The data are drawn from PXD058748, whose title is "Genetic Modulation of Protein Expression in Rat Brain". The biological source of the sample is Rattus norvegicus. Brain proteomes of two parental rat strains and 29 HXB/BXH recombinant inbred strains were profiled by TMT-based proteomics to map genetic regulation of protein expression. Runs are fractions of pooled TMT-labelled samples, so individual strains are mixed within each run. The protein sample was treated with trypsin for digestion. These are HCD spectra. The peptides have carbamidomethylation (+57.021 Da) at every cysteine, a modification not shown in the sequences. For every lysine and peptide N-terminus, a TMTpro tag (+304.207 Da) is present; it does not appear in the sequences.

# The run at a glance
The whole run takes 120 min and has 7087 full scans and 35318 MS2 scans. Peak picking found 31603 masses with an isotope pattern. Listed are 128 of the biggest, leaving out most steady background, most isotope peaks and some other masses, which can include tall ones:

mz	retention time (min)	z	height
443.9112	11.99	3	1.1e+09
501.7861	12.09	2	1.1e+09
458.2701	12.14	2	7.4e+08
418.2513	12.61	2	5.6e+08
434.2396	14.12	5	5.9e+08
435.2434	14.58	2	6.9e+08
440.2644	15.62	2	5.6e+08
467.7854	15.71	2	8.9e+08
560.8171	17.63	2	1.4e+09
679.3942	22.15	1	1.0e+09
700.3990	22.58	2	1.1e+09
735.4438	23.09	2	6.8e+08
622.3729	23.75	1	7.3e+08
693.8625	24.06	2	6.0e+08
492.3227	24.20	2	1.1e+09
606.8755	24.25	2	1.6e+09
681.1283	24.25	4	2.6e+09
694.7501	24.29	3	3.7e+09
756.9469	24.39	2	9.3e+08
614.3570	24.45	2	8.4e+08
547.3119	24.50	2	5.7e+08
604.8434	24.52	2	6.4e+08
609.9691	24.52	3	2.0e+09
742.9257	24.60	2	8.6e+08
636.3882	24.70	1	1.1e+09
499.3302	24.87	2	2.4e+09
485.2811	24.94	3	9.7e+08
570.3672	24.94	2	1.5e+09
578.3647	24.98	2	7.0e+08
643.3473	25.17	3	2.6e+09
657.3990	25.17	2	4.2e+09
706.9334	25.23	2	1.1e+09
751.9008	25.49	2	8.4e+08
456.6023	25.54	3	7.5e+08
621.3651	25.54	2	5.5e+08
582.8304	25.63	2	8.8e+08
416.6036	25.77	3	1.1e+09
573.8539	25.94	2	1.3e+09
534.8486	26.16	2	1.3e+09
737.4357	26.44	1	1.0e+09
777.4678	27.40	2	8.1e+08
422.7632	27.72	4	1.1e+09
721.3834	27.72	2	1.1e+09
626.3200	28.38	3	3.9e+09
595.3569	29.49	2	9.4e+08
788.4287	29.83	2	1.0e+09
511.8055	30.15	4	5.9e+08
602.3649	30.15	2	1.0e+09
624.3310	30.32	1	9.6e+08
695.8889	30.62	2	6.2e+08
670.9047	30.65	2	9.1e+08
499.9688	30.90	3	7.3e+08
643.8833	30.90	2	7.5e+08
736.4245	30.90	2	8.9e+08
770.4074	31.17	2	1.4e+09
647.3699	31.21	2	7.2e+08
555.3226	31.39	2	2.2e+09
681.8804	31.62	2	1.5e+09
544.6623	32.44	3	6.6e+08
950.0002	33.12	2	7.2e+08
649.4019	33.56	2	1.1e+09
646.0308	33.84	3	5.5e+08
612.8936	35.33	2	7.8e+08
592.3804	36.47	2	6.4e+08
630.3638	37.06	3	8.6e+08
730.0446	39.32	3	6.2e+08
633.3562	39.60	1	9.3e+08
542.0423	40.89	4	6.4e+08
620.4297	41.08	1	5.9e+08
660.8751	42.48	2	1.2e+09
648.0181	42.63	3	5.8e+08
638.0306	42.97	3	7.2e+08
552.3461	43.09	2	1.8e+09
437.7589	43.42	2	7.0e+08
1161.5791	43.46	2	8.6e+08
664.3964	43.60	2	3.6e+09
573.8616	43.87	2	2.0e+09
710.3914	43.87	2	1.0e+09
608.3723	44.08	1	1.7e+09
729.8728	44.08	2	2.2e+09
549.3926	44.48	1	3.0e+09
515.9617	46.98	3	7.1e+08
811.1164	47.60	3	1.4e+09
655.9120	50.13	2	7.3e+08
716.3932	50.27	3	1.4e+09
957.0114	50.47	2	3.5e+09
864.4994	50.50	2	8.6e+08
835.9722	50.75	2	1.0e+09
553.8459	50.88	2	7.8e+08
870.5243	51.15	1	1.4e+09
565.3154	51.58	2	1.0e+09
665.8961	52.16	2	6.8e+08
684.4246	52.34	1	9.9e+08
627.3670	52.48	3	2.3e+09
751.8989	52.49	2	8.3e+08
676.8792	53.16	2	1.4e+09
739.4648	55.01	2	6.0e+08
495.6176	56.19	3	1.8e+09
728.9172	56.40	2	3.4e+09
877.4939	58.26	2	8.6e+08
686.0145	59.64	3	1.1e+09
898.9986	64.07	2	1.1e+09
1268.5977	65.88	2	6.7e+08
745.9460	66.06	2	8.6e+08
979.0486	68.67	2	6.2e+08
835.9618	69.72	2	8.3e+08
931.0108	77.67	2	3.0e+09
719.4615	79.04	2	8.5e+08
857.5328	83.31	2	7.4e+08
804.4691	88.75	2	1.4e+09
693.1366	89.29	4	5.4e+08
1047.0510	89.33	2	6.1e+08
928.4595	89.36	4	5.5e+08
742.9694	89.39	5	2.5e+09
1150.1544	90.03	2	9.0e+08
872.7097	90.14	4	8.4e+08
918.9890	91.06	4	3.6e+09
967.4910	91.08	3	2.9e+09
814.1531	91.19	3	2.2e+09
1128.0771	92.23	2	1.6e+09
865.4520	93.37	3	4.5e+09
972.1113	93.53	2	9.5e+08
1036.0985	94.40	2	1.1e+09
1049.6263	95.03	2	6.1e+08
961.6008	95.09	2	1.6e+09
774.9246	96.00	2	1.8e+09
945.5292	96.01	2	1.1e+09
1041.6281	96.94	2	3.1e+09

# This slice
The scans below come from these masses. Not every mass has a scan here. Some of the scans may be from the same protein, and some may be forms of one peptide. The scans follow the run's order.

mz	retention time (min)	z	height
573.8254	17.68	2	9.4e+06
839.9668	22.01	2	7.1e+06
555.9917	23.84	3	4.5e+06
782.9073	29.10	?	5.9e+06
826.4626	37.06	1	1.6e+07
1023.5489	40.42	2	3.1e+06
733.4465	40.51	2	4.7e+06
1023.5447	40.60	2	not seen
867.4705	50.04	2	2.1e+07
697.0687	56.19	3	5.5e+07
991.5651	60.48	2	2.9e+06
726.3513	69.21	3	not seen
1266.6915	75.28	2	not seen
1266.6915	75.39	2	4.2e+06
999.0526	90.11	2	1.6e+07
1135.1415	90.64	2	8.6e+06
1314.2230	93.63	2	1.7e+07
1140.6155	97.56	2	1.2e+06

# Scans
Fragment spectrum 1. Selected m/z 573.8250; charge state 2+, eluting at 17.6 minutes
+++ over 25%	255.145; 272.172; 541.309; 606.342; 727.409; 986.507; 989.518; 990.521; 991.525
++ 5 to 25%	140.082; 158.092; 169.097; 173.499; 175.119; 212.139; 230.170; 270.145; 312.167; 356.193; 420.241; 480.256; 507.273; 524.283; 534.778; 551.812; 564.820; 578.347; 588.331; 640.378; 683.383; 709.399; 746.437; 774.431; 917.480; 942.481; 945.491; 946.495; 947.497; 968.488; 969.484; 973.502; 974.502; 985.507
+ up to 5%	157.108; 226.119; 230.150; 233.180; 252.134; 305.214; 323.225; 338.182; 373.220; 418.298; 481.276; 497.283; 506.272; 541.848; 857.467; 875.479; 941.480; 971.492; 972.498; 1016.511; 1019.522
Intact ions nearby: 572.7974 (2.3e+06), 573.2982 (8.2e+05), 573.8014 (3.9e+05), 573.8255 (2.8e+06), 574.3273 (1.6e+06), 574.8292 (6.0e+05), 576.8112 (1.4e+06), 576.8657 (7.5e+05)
Proposed peptides:
1. DSVPATPR: almost certain, 99%
Protein: Isoaspartyl peptidase/L-asparaginase (Asrgl1, Q8VI04)
Matched peaks: 157.108 = y1-18, 158.092 = y1-17, 169.097 = internal PA, 175.119 = y1, 252.134 = internal PAT-18, 255.145 = y2-17, 270.145 = internal PAT, 272.172 = y2, 305.214 = whole tag, 356.193 = y3-17, 373.220 = y3, 420.241 = b1, 507.273 = b2, 524.283 = y5-17, 541.309 = y5, 564.820 = p-18^2, 578.347 = a3, 588.331 = b3-18, 606.342 = b3, 640.378 = y6, 709.399 = y7-18, 727.409 = y7, 746.437 = a5, 774.431 = b5, 857.467 = b6-18, 875.479 = b6

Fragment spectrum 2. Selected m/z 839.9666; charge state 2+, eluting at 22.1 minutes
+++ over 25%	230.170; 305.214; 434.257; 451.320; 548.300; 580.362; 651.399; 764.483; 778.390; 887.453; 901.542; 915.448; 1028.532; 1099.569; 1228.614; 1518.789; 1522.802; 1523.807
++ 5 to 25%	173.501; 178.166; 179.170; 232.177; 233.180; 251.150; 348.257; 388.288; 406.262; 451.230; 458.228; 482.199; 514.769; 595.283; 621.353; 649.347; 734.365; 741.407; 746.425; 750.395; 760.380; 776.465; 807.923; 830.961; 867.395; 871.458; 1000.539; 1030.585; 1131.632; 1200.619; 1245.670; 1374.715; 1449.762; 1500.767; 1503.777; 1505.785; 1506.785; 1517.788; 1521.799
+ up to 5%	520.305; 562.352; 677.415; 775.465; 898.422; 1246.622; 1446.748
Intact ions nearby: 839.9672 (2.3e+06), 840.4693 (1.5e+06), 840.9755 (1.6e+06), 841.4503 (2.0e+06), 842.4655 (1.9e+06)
Proposed peptides:
1. ENTEHLAEK: almost certain, 99%
Protein: Centrosomal protein 170B (Cep170b, D4A1G8)
Matched peaks: 251.150 = internal HL, 305.214 = whole tag, 406.262 = a1, 434.257 = b1, 451.230 = internal EHLA, 451.320 = y1, 458.228 = b5^2, 482.199 = internal NTEH, 514.769 = b6^2, 520.305 = a2, 548.300 = b2, 562.352 = y2-18, 580.362 = y2, 621.353 = a3, 649.347 = b3, 651.399 = y3, 750.395 = a4, 760.380 = b4-18, 764.483 = y4, 778.390 = b4, 830.961 = p-18^2, 887.453 = a5, 898.422 = b5-17, 901.542 = y5, 915.448 = b5, 1000.539 = a6, 1028.532 = b6, 1030.585 = y6, 1099.569 = b7, 1131.632 = y7, 1200.619 = a8, 1228.614 = b8, 1245.670 = y8

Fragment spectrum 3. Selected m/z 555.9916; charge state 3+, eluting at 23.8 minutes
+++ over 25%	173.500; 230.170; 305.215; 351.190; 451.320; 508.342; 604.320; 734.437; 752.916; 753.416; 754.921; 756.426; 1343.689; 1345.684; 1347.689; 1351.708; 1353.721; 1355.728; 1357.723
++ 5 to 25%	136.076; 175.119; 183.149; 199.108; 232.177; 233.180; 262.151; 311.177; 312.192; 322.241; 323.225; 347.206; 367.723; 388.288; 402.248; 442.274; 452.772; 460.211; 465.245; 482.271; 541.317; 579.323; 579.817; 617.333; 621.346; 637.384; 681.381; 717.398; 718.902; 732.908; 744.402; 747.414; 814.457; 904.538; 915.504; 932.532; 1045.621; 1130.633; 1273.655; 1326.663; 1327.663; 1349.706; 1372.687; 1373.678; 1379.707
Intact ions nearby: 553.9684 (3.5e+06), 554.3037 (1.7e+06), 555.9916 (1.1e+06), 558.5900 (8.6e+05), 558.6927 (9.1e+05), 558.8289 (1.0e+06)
Proposed peptides:
1. CRPLTPEGK: almost certain, 99%
Protein: NPC intracellular cholesterol transporter 1 (Npc1, G3V7K5)
Matched peaks: 305.215 = whole tag, 311.177 = b2^2, 312.192 = internal PLT, 351.190 = b3-17^2, 367.723 = y4^2, 451.320 = y1, 465.245 = b1, 508.342 = y2, 579.817 = b7^2, 604.320 = b2-17, 621.346 = b2, 637.384 = y3, 734.437 = y4, 814.457 = b4-17, 904.538 = a5, 915.504 = b5-17, 932.532 = b5, 1045.621 = y7

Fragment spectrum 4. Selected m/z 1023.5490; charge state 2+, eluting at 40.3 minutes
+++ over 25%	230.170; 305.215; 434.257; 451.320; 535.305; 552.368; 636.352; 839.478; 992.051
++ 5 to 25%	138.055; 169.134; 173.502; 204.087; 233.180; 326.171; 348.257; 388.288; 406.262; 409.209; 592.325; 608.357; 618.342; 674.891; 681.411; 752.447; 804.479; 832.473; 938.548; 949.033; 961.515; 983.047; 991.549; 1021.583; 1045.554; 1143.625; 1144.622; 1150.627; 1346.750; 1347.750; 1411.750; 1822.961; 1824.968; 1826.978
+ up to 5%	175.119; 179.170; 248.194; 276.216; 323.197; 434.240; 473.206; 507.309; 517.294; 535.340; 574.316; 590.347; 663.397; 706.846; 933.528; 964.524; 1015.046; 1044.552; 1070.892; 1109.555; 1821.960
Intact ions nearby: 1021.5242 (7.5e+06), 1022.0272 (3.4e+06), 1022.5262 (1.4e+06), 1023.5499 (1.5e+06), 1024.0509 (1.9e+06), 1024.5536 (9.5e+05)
Proposed peptides:
1. ETTPVEM(+15.99)VSAETK: almost certain, 99%
Protein: Centrosomal protein 170B (Cep170b, D4A1G8)
Matched peaks: 305.215 = whole tag, 326.171 = internal PVE, 406.262 = a1, 434.257 = b1, 451.320 = y1, 473.206 = internal PVEM(+15.99), 507.309 = a2, 517.294 = b2-18, 535.305 = b2, 535.340 = y2-17, 552.368 = y2, 608.357 = a3, 618.342 = b3-18, 636.352 = b3, 663.397 = y3-18, 681.411 = y3, 752.447 = y4, 804.479 = a5, 832.473 = b5, 839.478 = y5, 933.528 = a6, 938.548 = y6, 961.515 = b6, 991.549 = p-64^2, 1021.583 = y7-64, 1044.552 = b7-64, 1143.625 = b8-64, 1144.622 = b8-64 isotope, 1150.627 = y8-64, 1346.750 = y10-64

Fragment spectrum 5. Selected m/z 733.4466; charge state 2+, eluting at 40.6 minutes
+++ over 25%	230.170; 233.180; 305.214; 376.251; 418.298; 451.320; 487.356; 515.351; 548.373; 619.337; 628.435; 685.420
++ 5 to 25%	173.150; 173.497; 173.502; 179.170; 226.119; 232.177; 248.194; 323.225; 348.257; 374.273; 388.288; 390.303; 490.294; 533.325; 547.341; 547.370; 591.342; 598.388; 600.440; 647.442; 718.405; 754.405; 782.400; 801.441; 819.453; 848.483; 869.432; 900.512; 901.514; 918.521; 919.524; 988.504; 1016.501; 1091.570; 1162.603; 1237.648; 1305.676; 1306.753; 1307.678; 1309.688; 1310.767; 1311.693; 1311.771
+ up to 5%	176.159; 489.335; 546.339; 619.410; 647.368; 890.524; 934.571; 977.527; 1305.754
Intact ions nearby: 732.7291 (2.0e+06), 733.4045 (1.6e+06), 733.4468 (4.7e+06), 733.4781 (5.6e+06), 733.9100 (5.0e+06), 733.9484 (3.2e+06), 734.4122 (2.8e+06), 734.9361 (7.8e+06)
Proposed peptides:
1. LDGGATVPK: almost certain, 99%
Protein: Capping protein regulator and myosin 1 linker 1 (Carmil1, A0A8I6A2B1)
Matched peaks: 305.214 = whole tag, 390.303 = a1, 418.298 = b1, 451.320 = y1, 533.325 = b2, 548.373 = y2, 647.368 = b4, 647.442 = y3, 718.405 = b5, 801.441 = b6-18, 819.453 = b6, 890.524 = a7, 900.512 = b7-18, 918.521 = b7

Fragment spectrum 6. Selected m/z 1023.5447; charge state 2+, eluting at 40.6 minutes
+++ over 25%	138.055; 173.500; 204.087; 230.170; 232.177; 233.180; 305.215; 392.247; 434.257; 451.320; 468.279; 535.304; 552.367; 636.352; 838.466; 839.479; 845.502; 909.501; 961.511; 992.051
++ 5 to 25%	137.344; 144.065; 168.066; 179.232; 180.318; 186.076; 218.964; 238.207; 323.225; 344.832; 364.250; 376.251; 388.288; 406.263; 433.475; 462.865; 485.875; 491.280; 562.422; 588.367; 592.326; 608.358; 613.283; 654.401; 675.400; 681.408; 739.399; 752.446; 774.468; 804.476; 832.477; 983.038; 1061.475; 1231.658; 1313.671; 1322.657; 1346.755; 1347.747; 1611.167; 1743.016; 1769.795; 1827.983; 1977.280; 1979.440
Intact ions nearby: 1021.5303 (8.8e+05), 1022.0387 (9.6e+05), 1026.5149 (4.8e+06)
The same precursor as scan 4 and at about the same time. The peaks in common include that scan's b3, b5, b6, y1, y2, y3, y4 and y5.
Proposed peptides:
1. ETTPVEM(+15.99)VSAETK: almost certain, 99%
Protein: Centrosomal protein 170B (Cep170b, D4A1G8)
Matched peaks: 305.215 = whole tag, 406.263 = a1, 434.257 = b1, 451.320 = y1, 535.304 = b2, 552.367 = y2, 608.358 = a3, 636.352 = b3, 681.408 = y3, 752.446 = y4, 804.476 = a5, 832.477 = b5, 839.479 = y5, 961.511 = b6, 1346.755 = y10-64, 1347.747 = y10-64 isotope

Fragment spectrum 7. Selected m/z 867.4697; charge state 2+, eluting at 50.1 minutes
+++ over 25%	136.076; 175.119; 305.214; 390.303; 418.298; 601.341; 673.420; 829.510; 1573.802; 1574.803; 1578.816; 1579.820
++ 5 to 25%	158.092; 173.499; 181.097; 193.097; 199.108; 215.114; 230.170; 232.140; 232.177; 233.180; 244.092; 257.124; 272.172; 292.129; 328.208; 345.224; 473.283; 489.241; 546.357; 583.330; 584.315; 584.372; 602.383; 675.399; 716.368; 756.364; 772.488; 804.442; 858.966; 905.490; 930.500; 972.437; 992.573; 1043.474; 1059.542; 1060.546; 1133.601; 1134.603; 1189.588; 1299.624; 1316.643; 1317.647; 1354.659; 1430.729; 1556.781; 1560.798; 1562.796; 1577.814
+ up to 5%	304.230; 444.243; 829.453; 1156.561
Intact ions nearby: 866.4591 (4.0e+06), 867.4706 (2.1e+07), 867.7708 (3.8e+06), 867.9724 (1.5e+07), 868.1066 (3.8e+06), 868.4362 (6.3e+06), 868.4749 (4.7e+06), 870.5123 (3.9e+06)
Proposed peptides:
1. LQEETLDQQLGR: almost certain, 99%
Protein: NPC intracellular cholesterol transporter 1 (Npc1, G3V7K5)
Matched peaks: 158.092 = y1-17, 175.119 = y1, 215.114 = y2-17, 232.140 = y2, 244.092 = internal DQ, 257.124 = internal QQ, 305.214 = whole tag, 345.224 = y3, 390.303 = a1, 418.298 = b1, 473.283 = y4, 546.357 = b2, 584.315 = y5-17, 601.341 = y5, 675.399 = b3, 716.368 = y6, 804.442 = b4, 829.453 = y7, 858.966 = p-17^2, 905.490 = b5, 930.500 = y8, 1059.542 = y9, 1133.601 = b7, 1299.624 = y11-17, 1316.643 = y11

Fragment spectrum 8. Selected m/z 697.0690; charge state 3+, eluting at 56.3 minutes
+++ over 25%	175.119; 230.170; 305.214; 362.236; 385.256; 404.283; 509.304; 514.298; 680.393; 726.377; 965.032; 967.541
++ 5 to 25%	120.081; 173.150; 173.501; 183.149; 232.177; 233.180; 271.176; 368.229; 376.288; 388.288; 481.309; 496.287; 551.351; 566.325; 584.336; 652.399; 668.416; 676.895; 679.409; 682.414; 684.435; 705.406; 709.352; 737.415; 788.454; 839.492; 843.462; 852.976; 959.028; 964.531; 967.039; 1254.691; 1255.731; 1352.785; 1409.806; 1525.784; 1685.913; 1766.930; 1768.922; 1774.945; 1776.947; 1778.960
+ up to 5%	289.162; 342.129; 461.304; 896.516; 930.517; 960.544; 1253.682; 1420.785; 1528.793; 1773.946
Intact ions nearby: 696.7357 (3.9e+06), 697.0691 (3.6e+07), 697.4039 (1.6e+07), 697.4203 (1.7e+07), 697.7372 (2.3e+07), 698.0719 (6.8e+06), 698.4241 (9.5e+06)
Proposed peptides:
1. VFEGPPKPDEPLR: almost certain, 99%
Protein: Neutral cholesterol ester hydrolase 1 (Nceh1, B2GV54)
Matched peaks: 120.081 = F immonium, 175.119 = y1, 271.176 = y2-17, 305.214 = whole tag, 342.129 = internal PDE, 368.229 = y3-17, 376.288 = a1, 385.256 = y3, 404.283 = b1, 496.287 = y4-18, 514.298 = y4, 551.351 = b2, 652.399 = a3, 676.895 = y9^2, 680.393 = b3, 682.414 = b7^2, 684.435 = internal GPPK, 705.406 = y10^2, 709.352 = y6-17, 726.377 = y6, 737.415 = b4, 788.454 = b9^2, 839.492 = internal PPKPD, 843.462 = y12^2, 852.976 = b10^2, 1255.731 = y8, 1352.785 = y9, 1409.806 = y10, 1685.913 = y12

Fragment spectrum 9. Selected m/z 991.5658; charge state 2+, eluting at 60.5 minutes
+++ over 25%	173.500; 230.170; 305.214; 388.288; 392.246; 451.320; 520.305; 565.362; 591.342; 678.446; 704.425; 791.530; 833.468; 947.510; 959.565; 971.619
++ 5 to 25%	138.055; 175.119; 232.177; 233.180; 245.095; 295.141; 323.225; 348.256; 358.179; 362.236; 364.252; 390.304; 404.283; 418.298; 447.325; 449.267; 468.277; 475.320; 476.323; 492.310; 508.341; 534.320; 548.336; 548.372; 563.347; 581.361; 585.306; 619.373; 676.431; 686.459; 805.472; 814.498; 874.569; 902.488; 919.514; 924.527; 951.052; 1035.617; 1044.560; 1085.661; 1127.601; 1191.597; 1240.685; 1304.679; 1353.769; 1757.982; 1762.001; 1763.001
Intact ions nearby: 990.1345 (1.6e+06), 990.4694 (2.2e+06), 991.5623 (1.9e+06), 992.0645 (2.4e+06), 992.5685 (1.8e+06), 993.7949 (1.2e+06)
Proposed peptides:
1. SGAALENPM(+15.99)LLNK: almost certain, 99%
Protein: Ubiquitin-like modifier-activating enzyme ATG7 (Atg7, Q641Y5)
Matched peaks: 245.095 = internal PM(+15.99), 305.214 = whole tag, 358.179 = internal PM(+15.99)L, 364.252 = a1, 392.246 = b1, 449.267 = b2, 451.320 = y1, 492.310 = a3, 520.305 = b3, 548.336 = y2-17, 563.347 = a4, 565.362 = y2, 585.306 = internal PM(+15.99)LLN, 591.342 = b4, 676.431 = a5, 678.446 = y3, 704.425 = b5, 791.530 = y4, 805.472 = a6, 833.468 = b6, 874.569 = y5-64, 919.514 = a7, 947.510 = b7, 959.565 = p-64^2, 971.619 = y6-64, 1035.617 = y6, 1044.560 = b8, 1085.661 = y7-64, 1127.601 = b9-64, 1191.597 = b9, 1240.685 = b10-64, 1304.679 = b10, 1353.769 = b11-64

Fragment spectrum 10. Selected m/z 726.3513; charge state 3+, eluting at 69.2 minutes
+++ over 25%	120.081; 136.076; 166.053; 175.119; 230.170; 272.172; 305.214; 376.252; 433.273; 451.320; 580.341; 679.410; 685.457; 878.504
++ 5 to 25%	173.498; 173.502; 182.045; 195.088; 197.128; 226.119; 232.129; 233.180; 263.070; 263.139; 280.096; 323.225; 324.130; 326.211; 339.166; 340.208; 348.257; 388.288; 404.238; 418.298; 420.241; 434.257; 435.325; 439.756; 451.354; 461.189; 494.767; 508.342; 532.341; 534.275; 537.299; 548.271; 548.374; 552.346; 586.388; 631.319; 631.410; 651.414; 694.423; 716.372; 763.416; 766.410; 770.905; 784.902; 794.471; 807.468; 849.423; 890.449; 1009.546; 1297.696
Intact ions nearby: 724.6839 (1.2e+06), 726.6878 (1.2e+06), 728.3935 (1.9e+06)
Proposed peptides:
1. QFVQAMVEHGHELSNM(+15.99): almost certain, 99%
Protein: Phospholipase ABHD3 (Abhd3, D4A3D4)
Matched peaks: 120.081 = F immonium, 166.053 = y1, 263.070 = y2-17, 280.096 = y2, 305.214 = whole tag, 324.130 = internal EHG, 433.273 = b1, 461.189 = internal EHGH, 552.346 = a2, 580.341 = b2, 651.414 = a3, 679.410 = b3, 716.372 = b10^2, 784.902 = b11^2, 807.468 = b4, 849.423 = b12^2, 878.504 = b5, 1009.546 = b6

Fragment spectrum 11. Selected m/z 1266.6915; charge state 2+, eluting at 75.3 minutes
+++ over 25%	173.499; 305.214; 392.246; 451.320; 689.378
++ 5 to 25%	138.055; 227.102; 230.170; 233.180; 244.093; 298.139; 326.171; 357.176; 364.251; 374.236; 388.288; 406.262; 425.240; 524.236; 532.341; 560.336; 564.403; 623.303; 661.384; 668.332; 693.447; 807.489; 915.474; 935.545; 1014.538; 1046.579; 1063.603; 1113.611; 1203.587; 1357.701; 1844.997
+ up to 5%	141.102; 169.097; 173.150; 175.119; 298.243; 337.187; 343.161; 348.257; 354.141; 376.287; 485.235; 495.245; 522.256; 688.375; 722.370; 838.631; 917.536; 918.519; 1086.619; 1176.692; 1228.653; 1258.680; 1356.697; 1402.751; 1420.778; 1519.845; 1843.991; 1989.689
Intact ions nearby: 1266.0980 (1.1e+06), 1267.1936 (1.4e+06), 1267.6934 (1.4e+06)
Proposed peptides:
1. SPAEPEVVNEIQQNELK: almost certain, 99%
Protein: Inositol polyphosphate-5-phosphatase F (Inpp5f, A0A8I5ZLP4)
Matched peaks: 141.102 = internal PA-28, 169.097 = internal PA, 227.102 = internal EP, 244.093 = internal NE, 298.139 = internal PAE, 305.214 = whole tag, 326.171 = internal PEV, 343.161 = internal VNE, 357.176 = internal NEI, 364.251 = a1, 392.246 = b1, 425.240 = internal PEVV, 451.320 = y1, 485.235 = internal NEIQ, 524.236 = internal PAEPE, 532.341 = a3, 560.336 = b3, 564.403 = y2, 623.303 = internal PAEPEV, 661.384 = a4, 689.378 = b4, 693.447 = y3, 807.489 = y4, 915.474 = b6, 917.536 = y5-18, 918.519 = y5-17, 935.545 = y5, 1014.538 = b7, 1046.579 = y6-17, 1063.603 = y6, 1113.611 = b8, 1176.692 = y7, 1356.697 = b10, 1357.701 = b10 isotope, 1402.751 = y9-17, 1843.991 = y13, 1844.997 = y13 isotope

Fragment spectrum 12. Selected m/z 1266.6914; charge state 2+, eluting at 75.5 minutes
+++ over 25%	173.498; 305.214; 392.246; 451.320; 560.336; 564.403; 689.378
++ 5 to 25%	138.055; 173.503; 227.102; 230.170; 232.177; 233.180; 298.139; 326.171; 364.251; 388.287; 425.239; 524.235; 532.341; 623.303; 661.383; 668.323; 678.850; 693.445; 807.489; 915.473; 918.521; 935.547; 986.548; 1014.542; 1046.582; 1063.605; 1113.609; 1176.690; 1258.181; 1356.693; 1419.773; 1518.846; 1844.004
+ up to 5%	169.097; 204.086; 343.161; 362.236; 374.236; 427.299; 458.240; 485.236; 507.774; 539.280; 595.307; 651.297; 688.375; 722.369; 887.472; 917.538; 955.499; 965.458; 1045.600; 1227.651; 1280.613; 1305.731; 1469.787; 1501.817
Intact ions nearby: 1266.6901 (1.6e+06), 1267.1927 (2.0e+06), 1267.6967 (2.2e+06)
Same precursor as scan 11 and at about the same time. Recurring here: scan 11's y1, y2, y3, y4, y5, y6, y7 and y13.
Proposed peptides:
1. SPAEPEVVNEIQQNELK: almost certain, 99%
Protein: Inositol polyphosphate-5-phosphatase F (Inpp5f, A0A8I5ZLP4)
Matched peaks: 169.097 = internal PA, 227.102 = internal EP, 298.139 = internal PAE, 305.214 = whole tag, 326.171 = internal PEV, 343.161 = internal VNE, 364.251 = a1, 392.246 = b1, 425.239 = internal PEVV, 451.320 = y1, 485.236 = internal NEIQ, 524.235 = internal PAEPE, 532.341 = a3, 539.280 = internal PEVVN, 560.336 = b3, 564.403 = y2, 623.303 = internal PAEPEV, 661.383 = a4, 668.323 = internal PEVVNE, 689.378 = b4, 693.445 = y3, 807.489 = y4, 887.472 = a6, 915.473 = b6, 917.538 = y5-18, 918.521 = y5-17, 935.547 = y5, 986.548 = a7, 1014.542 = b7, 1045.600 = y6-18, 1046.582 = y6-17, 1063.605 = y6, 1113.609 = b8, 1176.690 = y7, 1227.651 = b9, 1258.181 = p-17^2, 1305.731 = y8, 1356.693 = b10, 1419.773 = y9, 1469.787 = b11, 1501.817 = y10-17, 1518.846 = y10, 1844.004 = y13

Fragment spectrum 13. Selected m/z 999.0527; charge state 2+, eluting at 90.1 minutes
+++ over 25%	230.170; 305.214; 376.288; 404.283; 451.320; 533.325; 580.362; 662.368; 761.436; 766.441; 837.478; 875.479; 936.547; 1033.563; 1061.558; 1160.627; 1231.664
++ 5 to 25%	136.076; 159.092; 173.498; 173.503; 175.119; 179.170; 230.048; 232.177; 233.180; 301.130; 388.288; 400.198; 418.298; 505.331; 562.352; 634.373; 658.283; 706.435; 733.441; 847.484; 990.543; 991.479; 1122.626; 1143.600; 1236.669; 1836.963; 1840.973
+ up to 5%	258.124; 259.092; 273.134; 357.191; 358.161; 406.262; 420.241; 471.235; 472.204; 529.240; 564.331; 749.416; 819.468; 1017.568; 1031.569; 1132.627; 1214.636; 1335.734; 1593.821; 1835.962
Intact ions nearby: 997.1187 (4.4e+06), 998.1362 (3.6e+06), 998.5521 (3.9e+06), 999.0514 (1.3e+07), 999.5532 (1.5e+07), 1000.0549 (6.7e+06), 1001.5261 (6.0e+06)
Proposed peptides:
1. VEEVNWVAWEK: almost certain, 99%
Protein: a variant or close relative of Transient receptor potential cation channel subfamily V member 2 (Trpv2, Q9WUD2)
Matched peaks: 159.092 = W immonium, 258.124 = internal AW, 259.092 = internal EE, 273.134 = internal NW-28, 301.130 = internal NW, 305.214 = whole tag, 357.191 = internal WVA, 358.161 = internal EEV, 376.288 = a1, 400.198 = internal VNW, 404.283 = b1, 451.320 = y1, 471.235 = internal NWVA, 472.204 = internal EEVN, 505.331 = a2, 529.240 = internal EVNW, 533.325 = b2, 562.352 = y2-18, 580.362 = y2, 634.373 = a3, 662.368 = b3, 733.441 = a4, 749.416 = y3-17, 761.436 = b4, 766.441 = y3, 819.468 = y4-18, 837.478 = y4, 847.484 = a5, 875.479 = b5, 936.547 = y5, 990.543 = p-17^2, 1033.563 = a6, 1061.558 = b6, 1122.626 = y6, 1132.627 = a7, 1143.600 = b7-17, 1160.627 = b7, 1214.636 = b8-17, 1231.664 = b8, 1236.669 = y7, 1335.734 = y8, 1593.821 = y10

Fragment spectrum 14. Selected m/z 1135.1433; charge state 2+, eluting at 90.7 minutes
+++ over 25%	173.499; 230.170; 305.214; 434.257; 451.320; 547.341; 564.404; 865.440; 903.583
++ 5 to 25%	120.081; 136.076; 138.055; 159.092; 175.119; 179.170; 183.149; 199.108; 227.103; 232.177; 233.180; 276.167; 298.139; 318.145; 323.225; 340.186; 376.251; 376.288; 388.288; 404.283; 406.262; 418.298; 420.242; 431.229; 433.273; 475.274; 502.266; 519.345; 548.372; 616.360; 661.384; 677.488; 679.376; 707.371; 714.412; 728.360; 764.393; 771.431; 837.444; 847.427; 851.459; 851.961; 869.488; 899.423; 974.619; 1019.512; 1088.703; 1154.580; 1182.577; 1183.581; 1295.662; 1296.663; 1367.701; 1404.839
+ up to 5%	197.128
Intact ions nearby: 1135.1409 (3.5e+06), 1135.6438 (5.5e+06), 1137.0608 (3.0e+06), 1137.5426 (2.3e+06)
Proposed peptides:
1. ELCGTPGYLAPEILK: almost certain, 99%
Protein: Phosphorylase b kinase gamma catalytic chain, liver/testis isoform (Phkg2, P31325)
Matched peaks: 136.076 = Y immonium, 199.108 = internal TP, 227.103 = internal PE, 298.139 = internal APE, 305.214 = whole tag, 318.145 = internal PGY, 340.186 = internal PEI, 406.262 = a1, 431.229 = internal PGYL, 434.257 = b1, 451.320 = y1, 502.266 = internal PGYLA, 519.345 = a2, 547.341 = b2, 564.404 = y2, 677.488 = y3, 679.376 = a3, 707.371 = b3, 764.393 = b4, 837.444 = a5, 847.427 = b5-18, 865.440 = b5, 903.583 = y5, 974.619 = y6, 1019.512 = b7, 1154.580 = a8, 1182.577 = b8, 1183.581 = b8 isotope, 1295.662 = b9, 1404.839 = y10

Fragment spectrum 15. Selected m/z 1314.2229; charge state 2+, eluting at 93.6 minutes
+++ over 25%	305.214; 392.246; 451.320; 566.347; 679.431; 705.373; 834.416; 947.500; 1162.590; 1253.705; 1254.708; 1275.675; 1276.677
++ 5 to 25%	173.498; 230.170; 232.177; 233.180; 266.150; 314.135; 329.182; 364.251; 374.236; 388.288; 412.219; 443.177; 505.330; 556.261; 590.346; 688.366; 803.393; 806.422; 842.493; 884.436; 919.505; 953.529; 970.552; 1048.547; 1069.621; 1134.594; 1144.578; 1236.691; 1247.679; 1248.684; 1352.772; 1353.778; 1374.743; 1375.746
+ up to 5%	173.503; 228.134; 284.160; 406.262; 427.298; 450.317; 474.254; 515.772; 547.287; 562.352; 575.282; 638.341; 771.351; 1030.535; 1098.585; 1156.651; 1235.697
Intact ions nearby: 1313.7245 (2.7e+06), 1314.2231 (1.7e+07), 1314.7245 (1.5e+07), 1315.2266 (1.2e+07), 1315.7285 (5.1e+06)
Proposed peptides:
1. SPTDEITNLVPSVQYLDK: almost certain, 99%
Protein: Adenylate cyclase type 9 (Adcy9, M0R5U4)
Matched peaks: 228.134 = internal NL, 266.150 = internal VPS-18, 284.160 = internal VPS, 305.214 = whole tag, 314.135 = internal PTD, 329.182 = internal ITN, 364.251 = a1, 392.246 = b1, 412.219 = internal PSVQ, 443.177 = internal PTDE, 451.320 = y1, 556.261 = internal PTDEI, 562.352 = a3, 566.347 = y2, 575.282 = internal PSVQY, 590.346 = b3, 679.431 = y3, 688.366 = internal PSVQYL, 705.373 = b4, 806.422 = a5, 834.416 = b5, 842.493 = y4, 919.505 = a6, 947.500 = b6, 953.529 = y5-17, 970.552 = y5, 1030.535 = b7-18, 1048.547 = b7, 1069.621 = y6, 1134.594 = a8, 1144.578 = b8-18, 1156.651 = y7, 1162.590 = b8, 1235.697 = y8-18, 1236.691 = y8-18 isotope, 1247.679 = a9, 1248.684 = a9 isotope, 1253.705 = y8, 1254.708 = y8 isotope, 1275.675 = b9, 1276.677 = b9 isotope, 1352.772 = y9, 1353.778 = y9 isotope, 1374.743 = b10, 1375.746 = b10 isotope

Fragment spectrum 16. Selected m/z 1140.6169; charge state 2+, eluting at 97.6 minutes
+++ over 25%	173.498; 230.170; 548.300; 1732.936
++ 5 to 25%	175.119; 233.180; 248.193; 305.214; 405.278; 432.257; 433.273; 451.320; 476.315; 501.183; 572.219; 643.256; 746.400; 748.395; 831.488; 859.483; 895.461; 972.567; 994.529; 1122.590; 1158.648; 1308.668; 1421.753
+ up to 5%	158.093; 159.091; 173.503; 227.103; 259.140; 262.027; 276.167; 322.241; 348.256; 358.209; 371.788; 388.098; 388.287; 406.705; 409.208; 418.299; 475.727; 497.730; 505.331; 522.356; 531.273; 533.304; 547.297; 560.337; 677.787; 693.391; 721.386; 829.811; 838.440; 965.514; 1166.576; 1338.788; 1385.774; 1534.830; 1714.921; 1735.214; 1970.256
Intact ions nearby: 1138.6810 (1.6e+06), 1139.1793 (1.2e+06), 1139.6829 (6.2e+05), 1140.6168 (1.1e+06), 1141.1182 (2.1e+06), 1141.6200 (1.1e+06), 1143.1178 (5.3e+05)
Proposed peptides:
1. QDPTLLWQVFGSATGVTR: almost certain, 99%
Protein: Voltage-dependent calcium channel subunit alpha-2/delta-2 (Cacna2d2, Q8CFG6)
Matched peaks: 158.093 = y1-17, 159.091 = W immonium, 175.119 = y1, 259.140 = y2-17, 276.167 = y2, 305.214 = whole tag, 358.209 = y3-17, 405.278 = a1, 432.257 = y4, 433.273 = b1, 531.273 = b2-17, 533.304 = y5, 548.300 = b2, 746.400 = b4, 748.395 = y8, 831.488 = a5, 859.483 = b5, 895.461 = y9, 972.567 = b6, 994.529 = y10, 1122.590 = y11, 1158.648 = b7, 1308.668 = y12, 1385.774 = b9, 1421.753 = y13, 1534.830 = y14, 1714.921 = y16-18, 1732.936 = y16

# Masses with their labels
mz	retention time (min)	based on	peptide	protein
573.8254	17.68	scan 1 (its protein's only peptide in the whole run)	DSVPATPR	Asrgl1 (rests on one peptide)
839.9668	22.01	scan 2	ENTEHLAEK	Cep170b
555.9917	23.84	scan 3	CRPLTPEGK	Npc1
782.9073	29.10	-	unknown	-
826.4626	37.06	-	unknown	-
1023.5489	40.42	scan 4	ETTPVEM(+15.99)VSAETK	Cep170b
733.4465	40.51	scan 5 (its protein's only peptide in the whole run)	LDGGATVPK	Carmil1 (rests on one peptide)
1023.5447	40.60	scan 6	ETTPVEM(+15.99)VSAETK	Cep170b
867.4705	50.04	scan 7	LQEETLDQQLGR	Npc1
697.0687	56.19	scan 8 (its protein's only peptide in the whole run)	VFEGPPKPDEPLR	Nceh1 (rests on one peptide)
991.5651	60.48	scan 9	SGAALENPM(+15.99)LLNK	Atg7
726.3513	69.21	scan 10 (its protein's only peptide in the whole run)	QFVQAMVEHGHELSNM(+15.99)	Abhd3 (rests on one peptide)
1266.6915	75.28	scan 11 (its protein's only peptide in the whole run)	SPAEPEVVNEIQQNELK	Inpp5f (rests on one peptide)
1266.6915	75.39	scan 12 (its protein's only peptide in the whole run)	SPAEPEVVNEIQQNELK	Inpp5f (rests on one peptide)
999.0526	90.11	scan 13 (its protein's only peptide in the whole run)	VEEVNWVAWEK	a variant or close relative of Trpv2 (rests on one peptide)
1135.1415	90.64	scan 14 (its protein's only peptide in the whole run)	ELCGTPGYLAPEILK	Phkg2 (rests on one peptide)
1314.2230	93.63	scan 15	SPTDEITNLVPSVQYLDK	Adcy9
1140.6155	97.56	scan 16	QDPTLLWQVFGSATGVTR	Cacna2d2

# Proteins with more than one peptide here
- Scans 2, 4 and 6: 2 peptides of Centrosomal protein 170B (Cep170b, D4A1G8). These scans cover residues 301-313 and 1435-1443 of its 1575 residues.
- Scans 3 and 7: 2 peptides of NPC intracellular cholesterol transporter 1 (Npc1, G3V7K5). These scans cover residues 716-727 and 980-988 of its 1278 residues.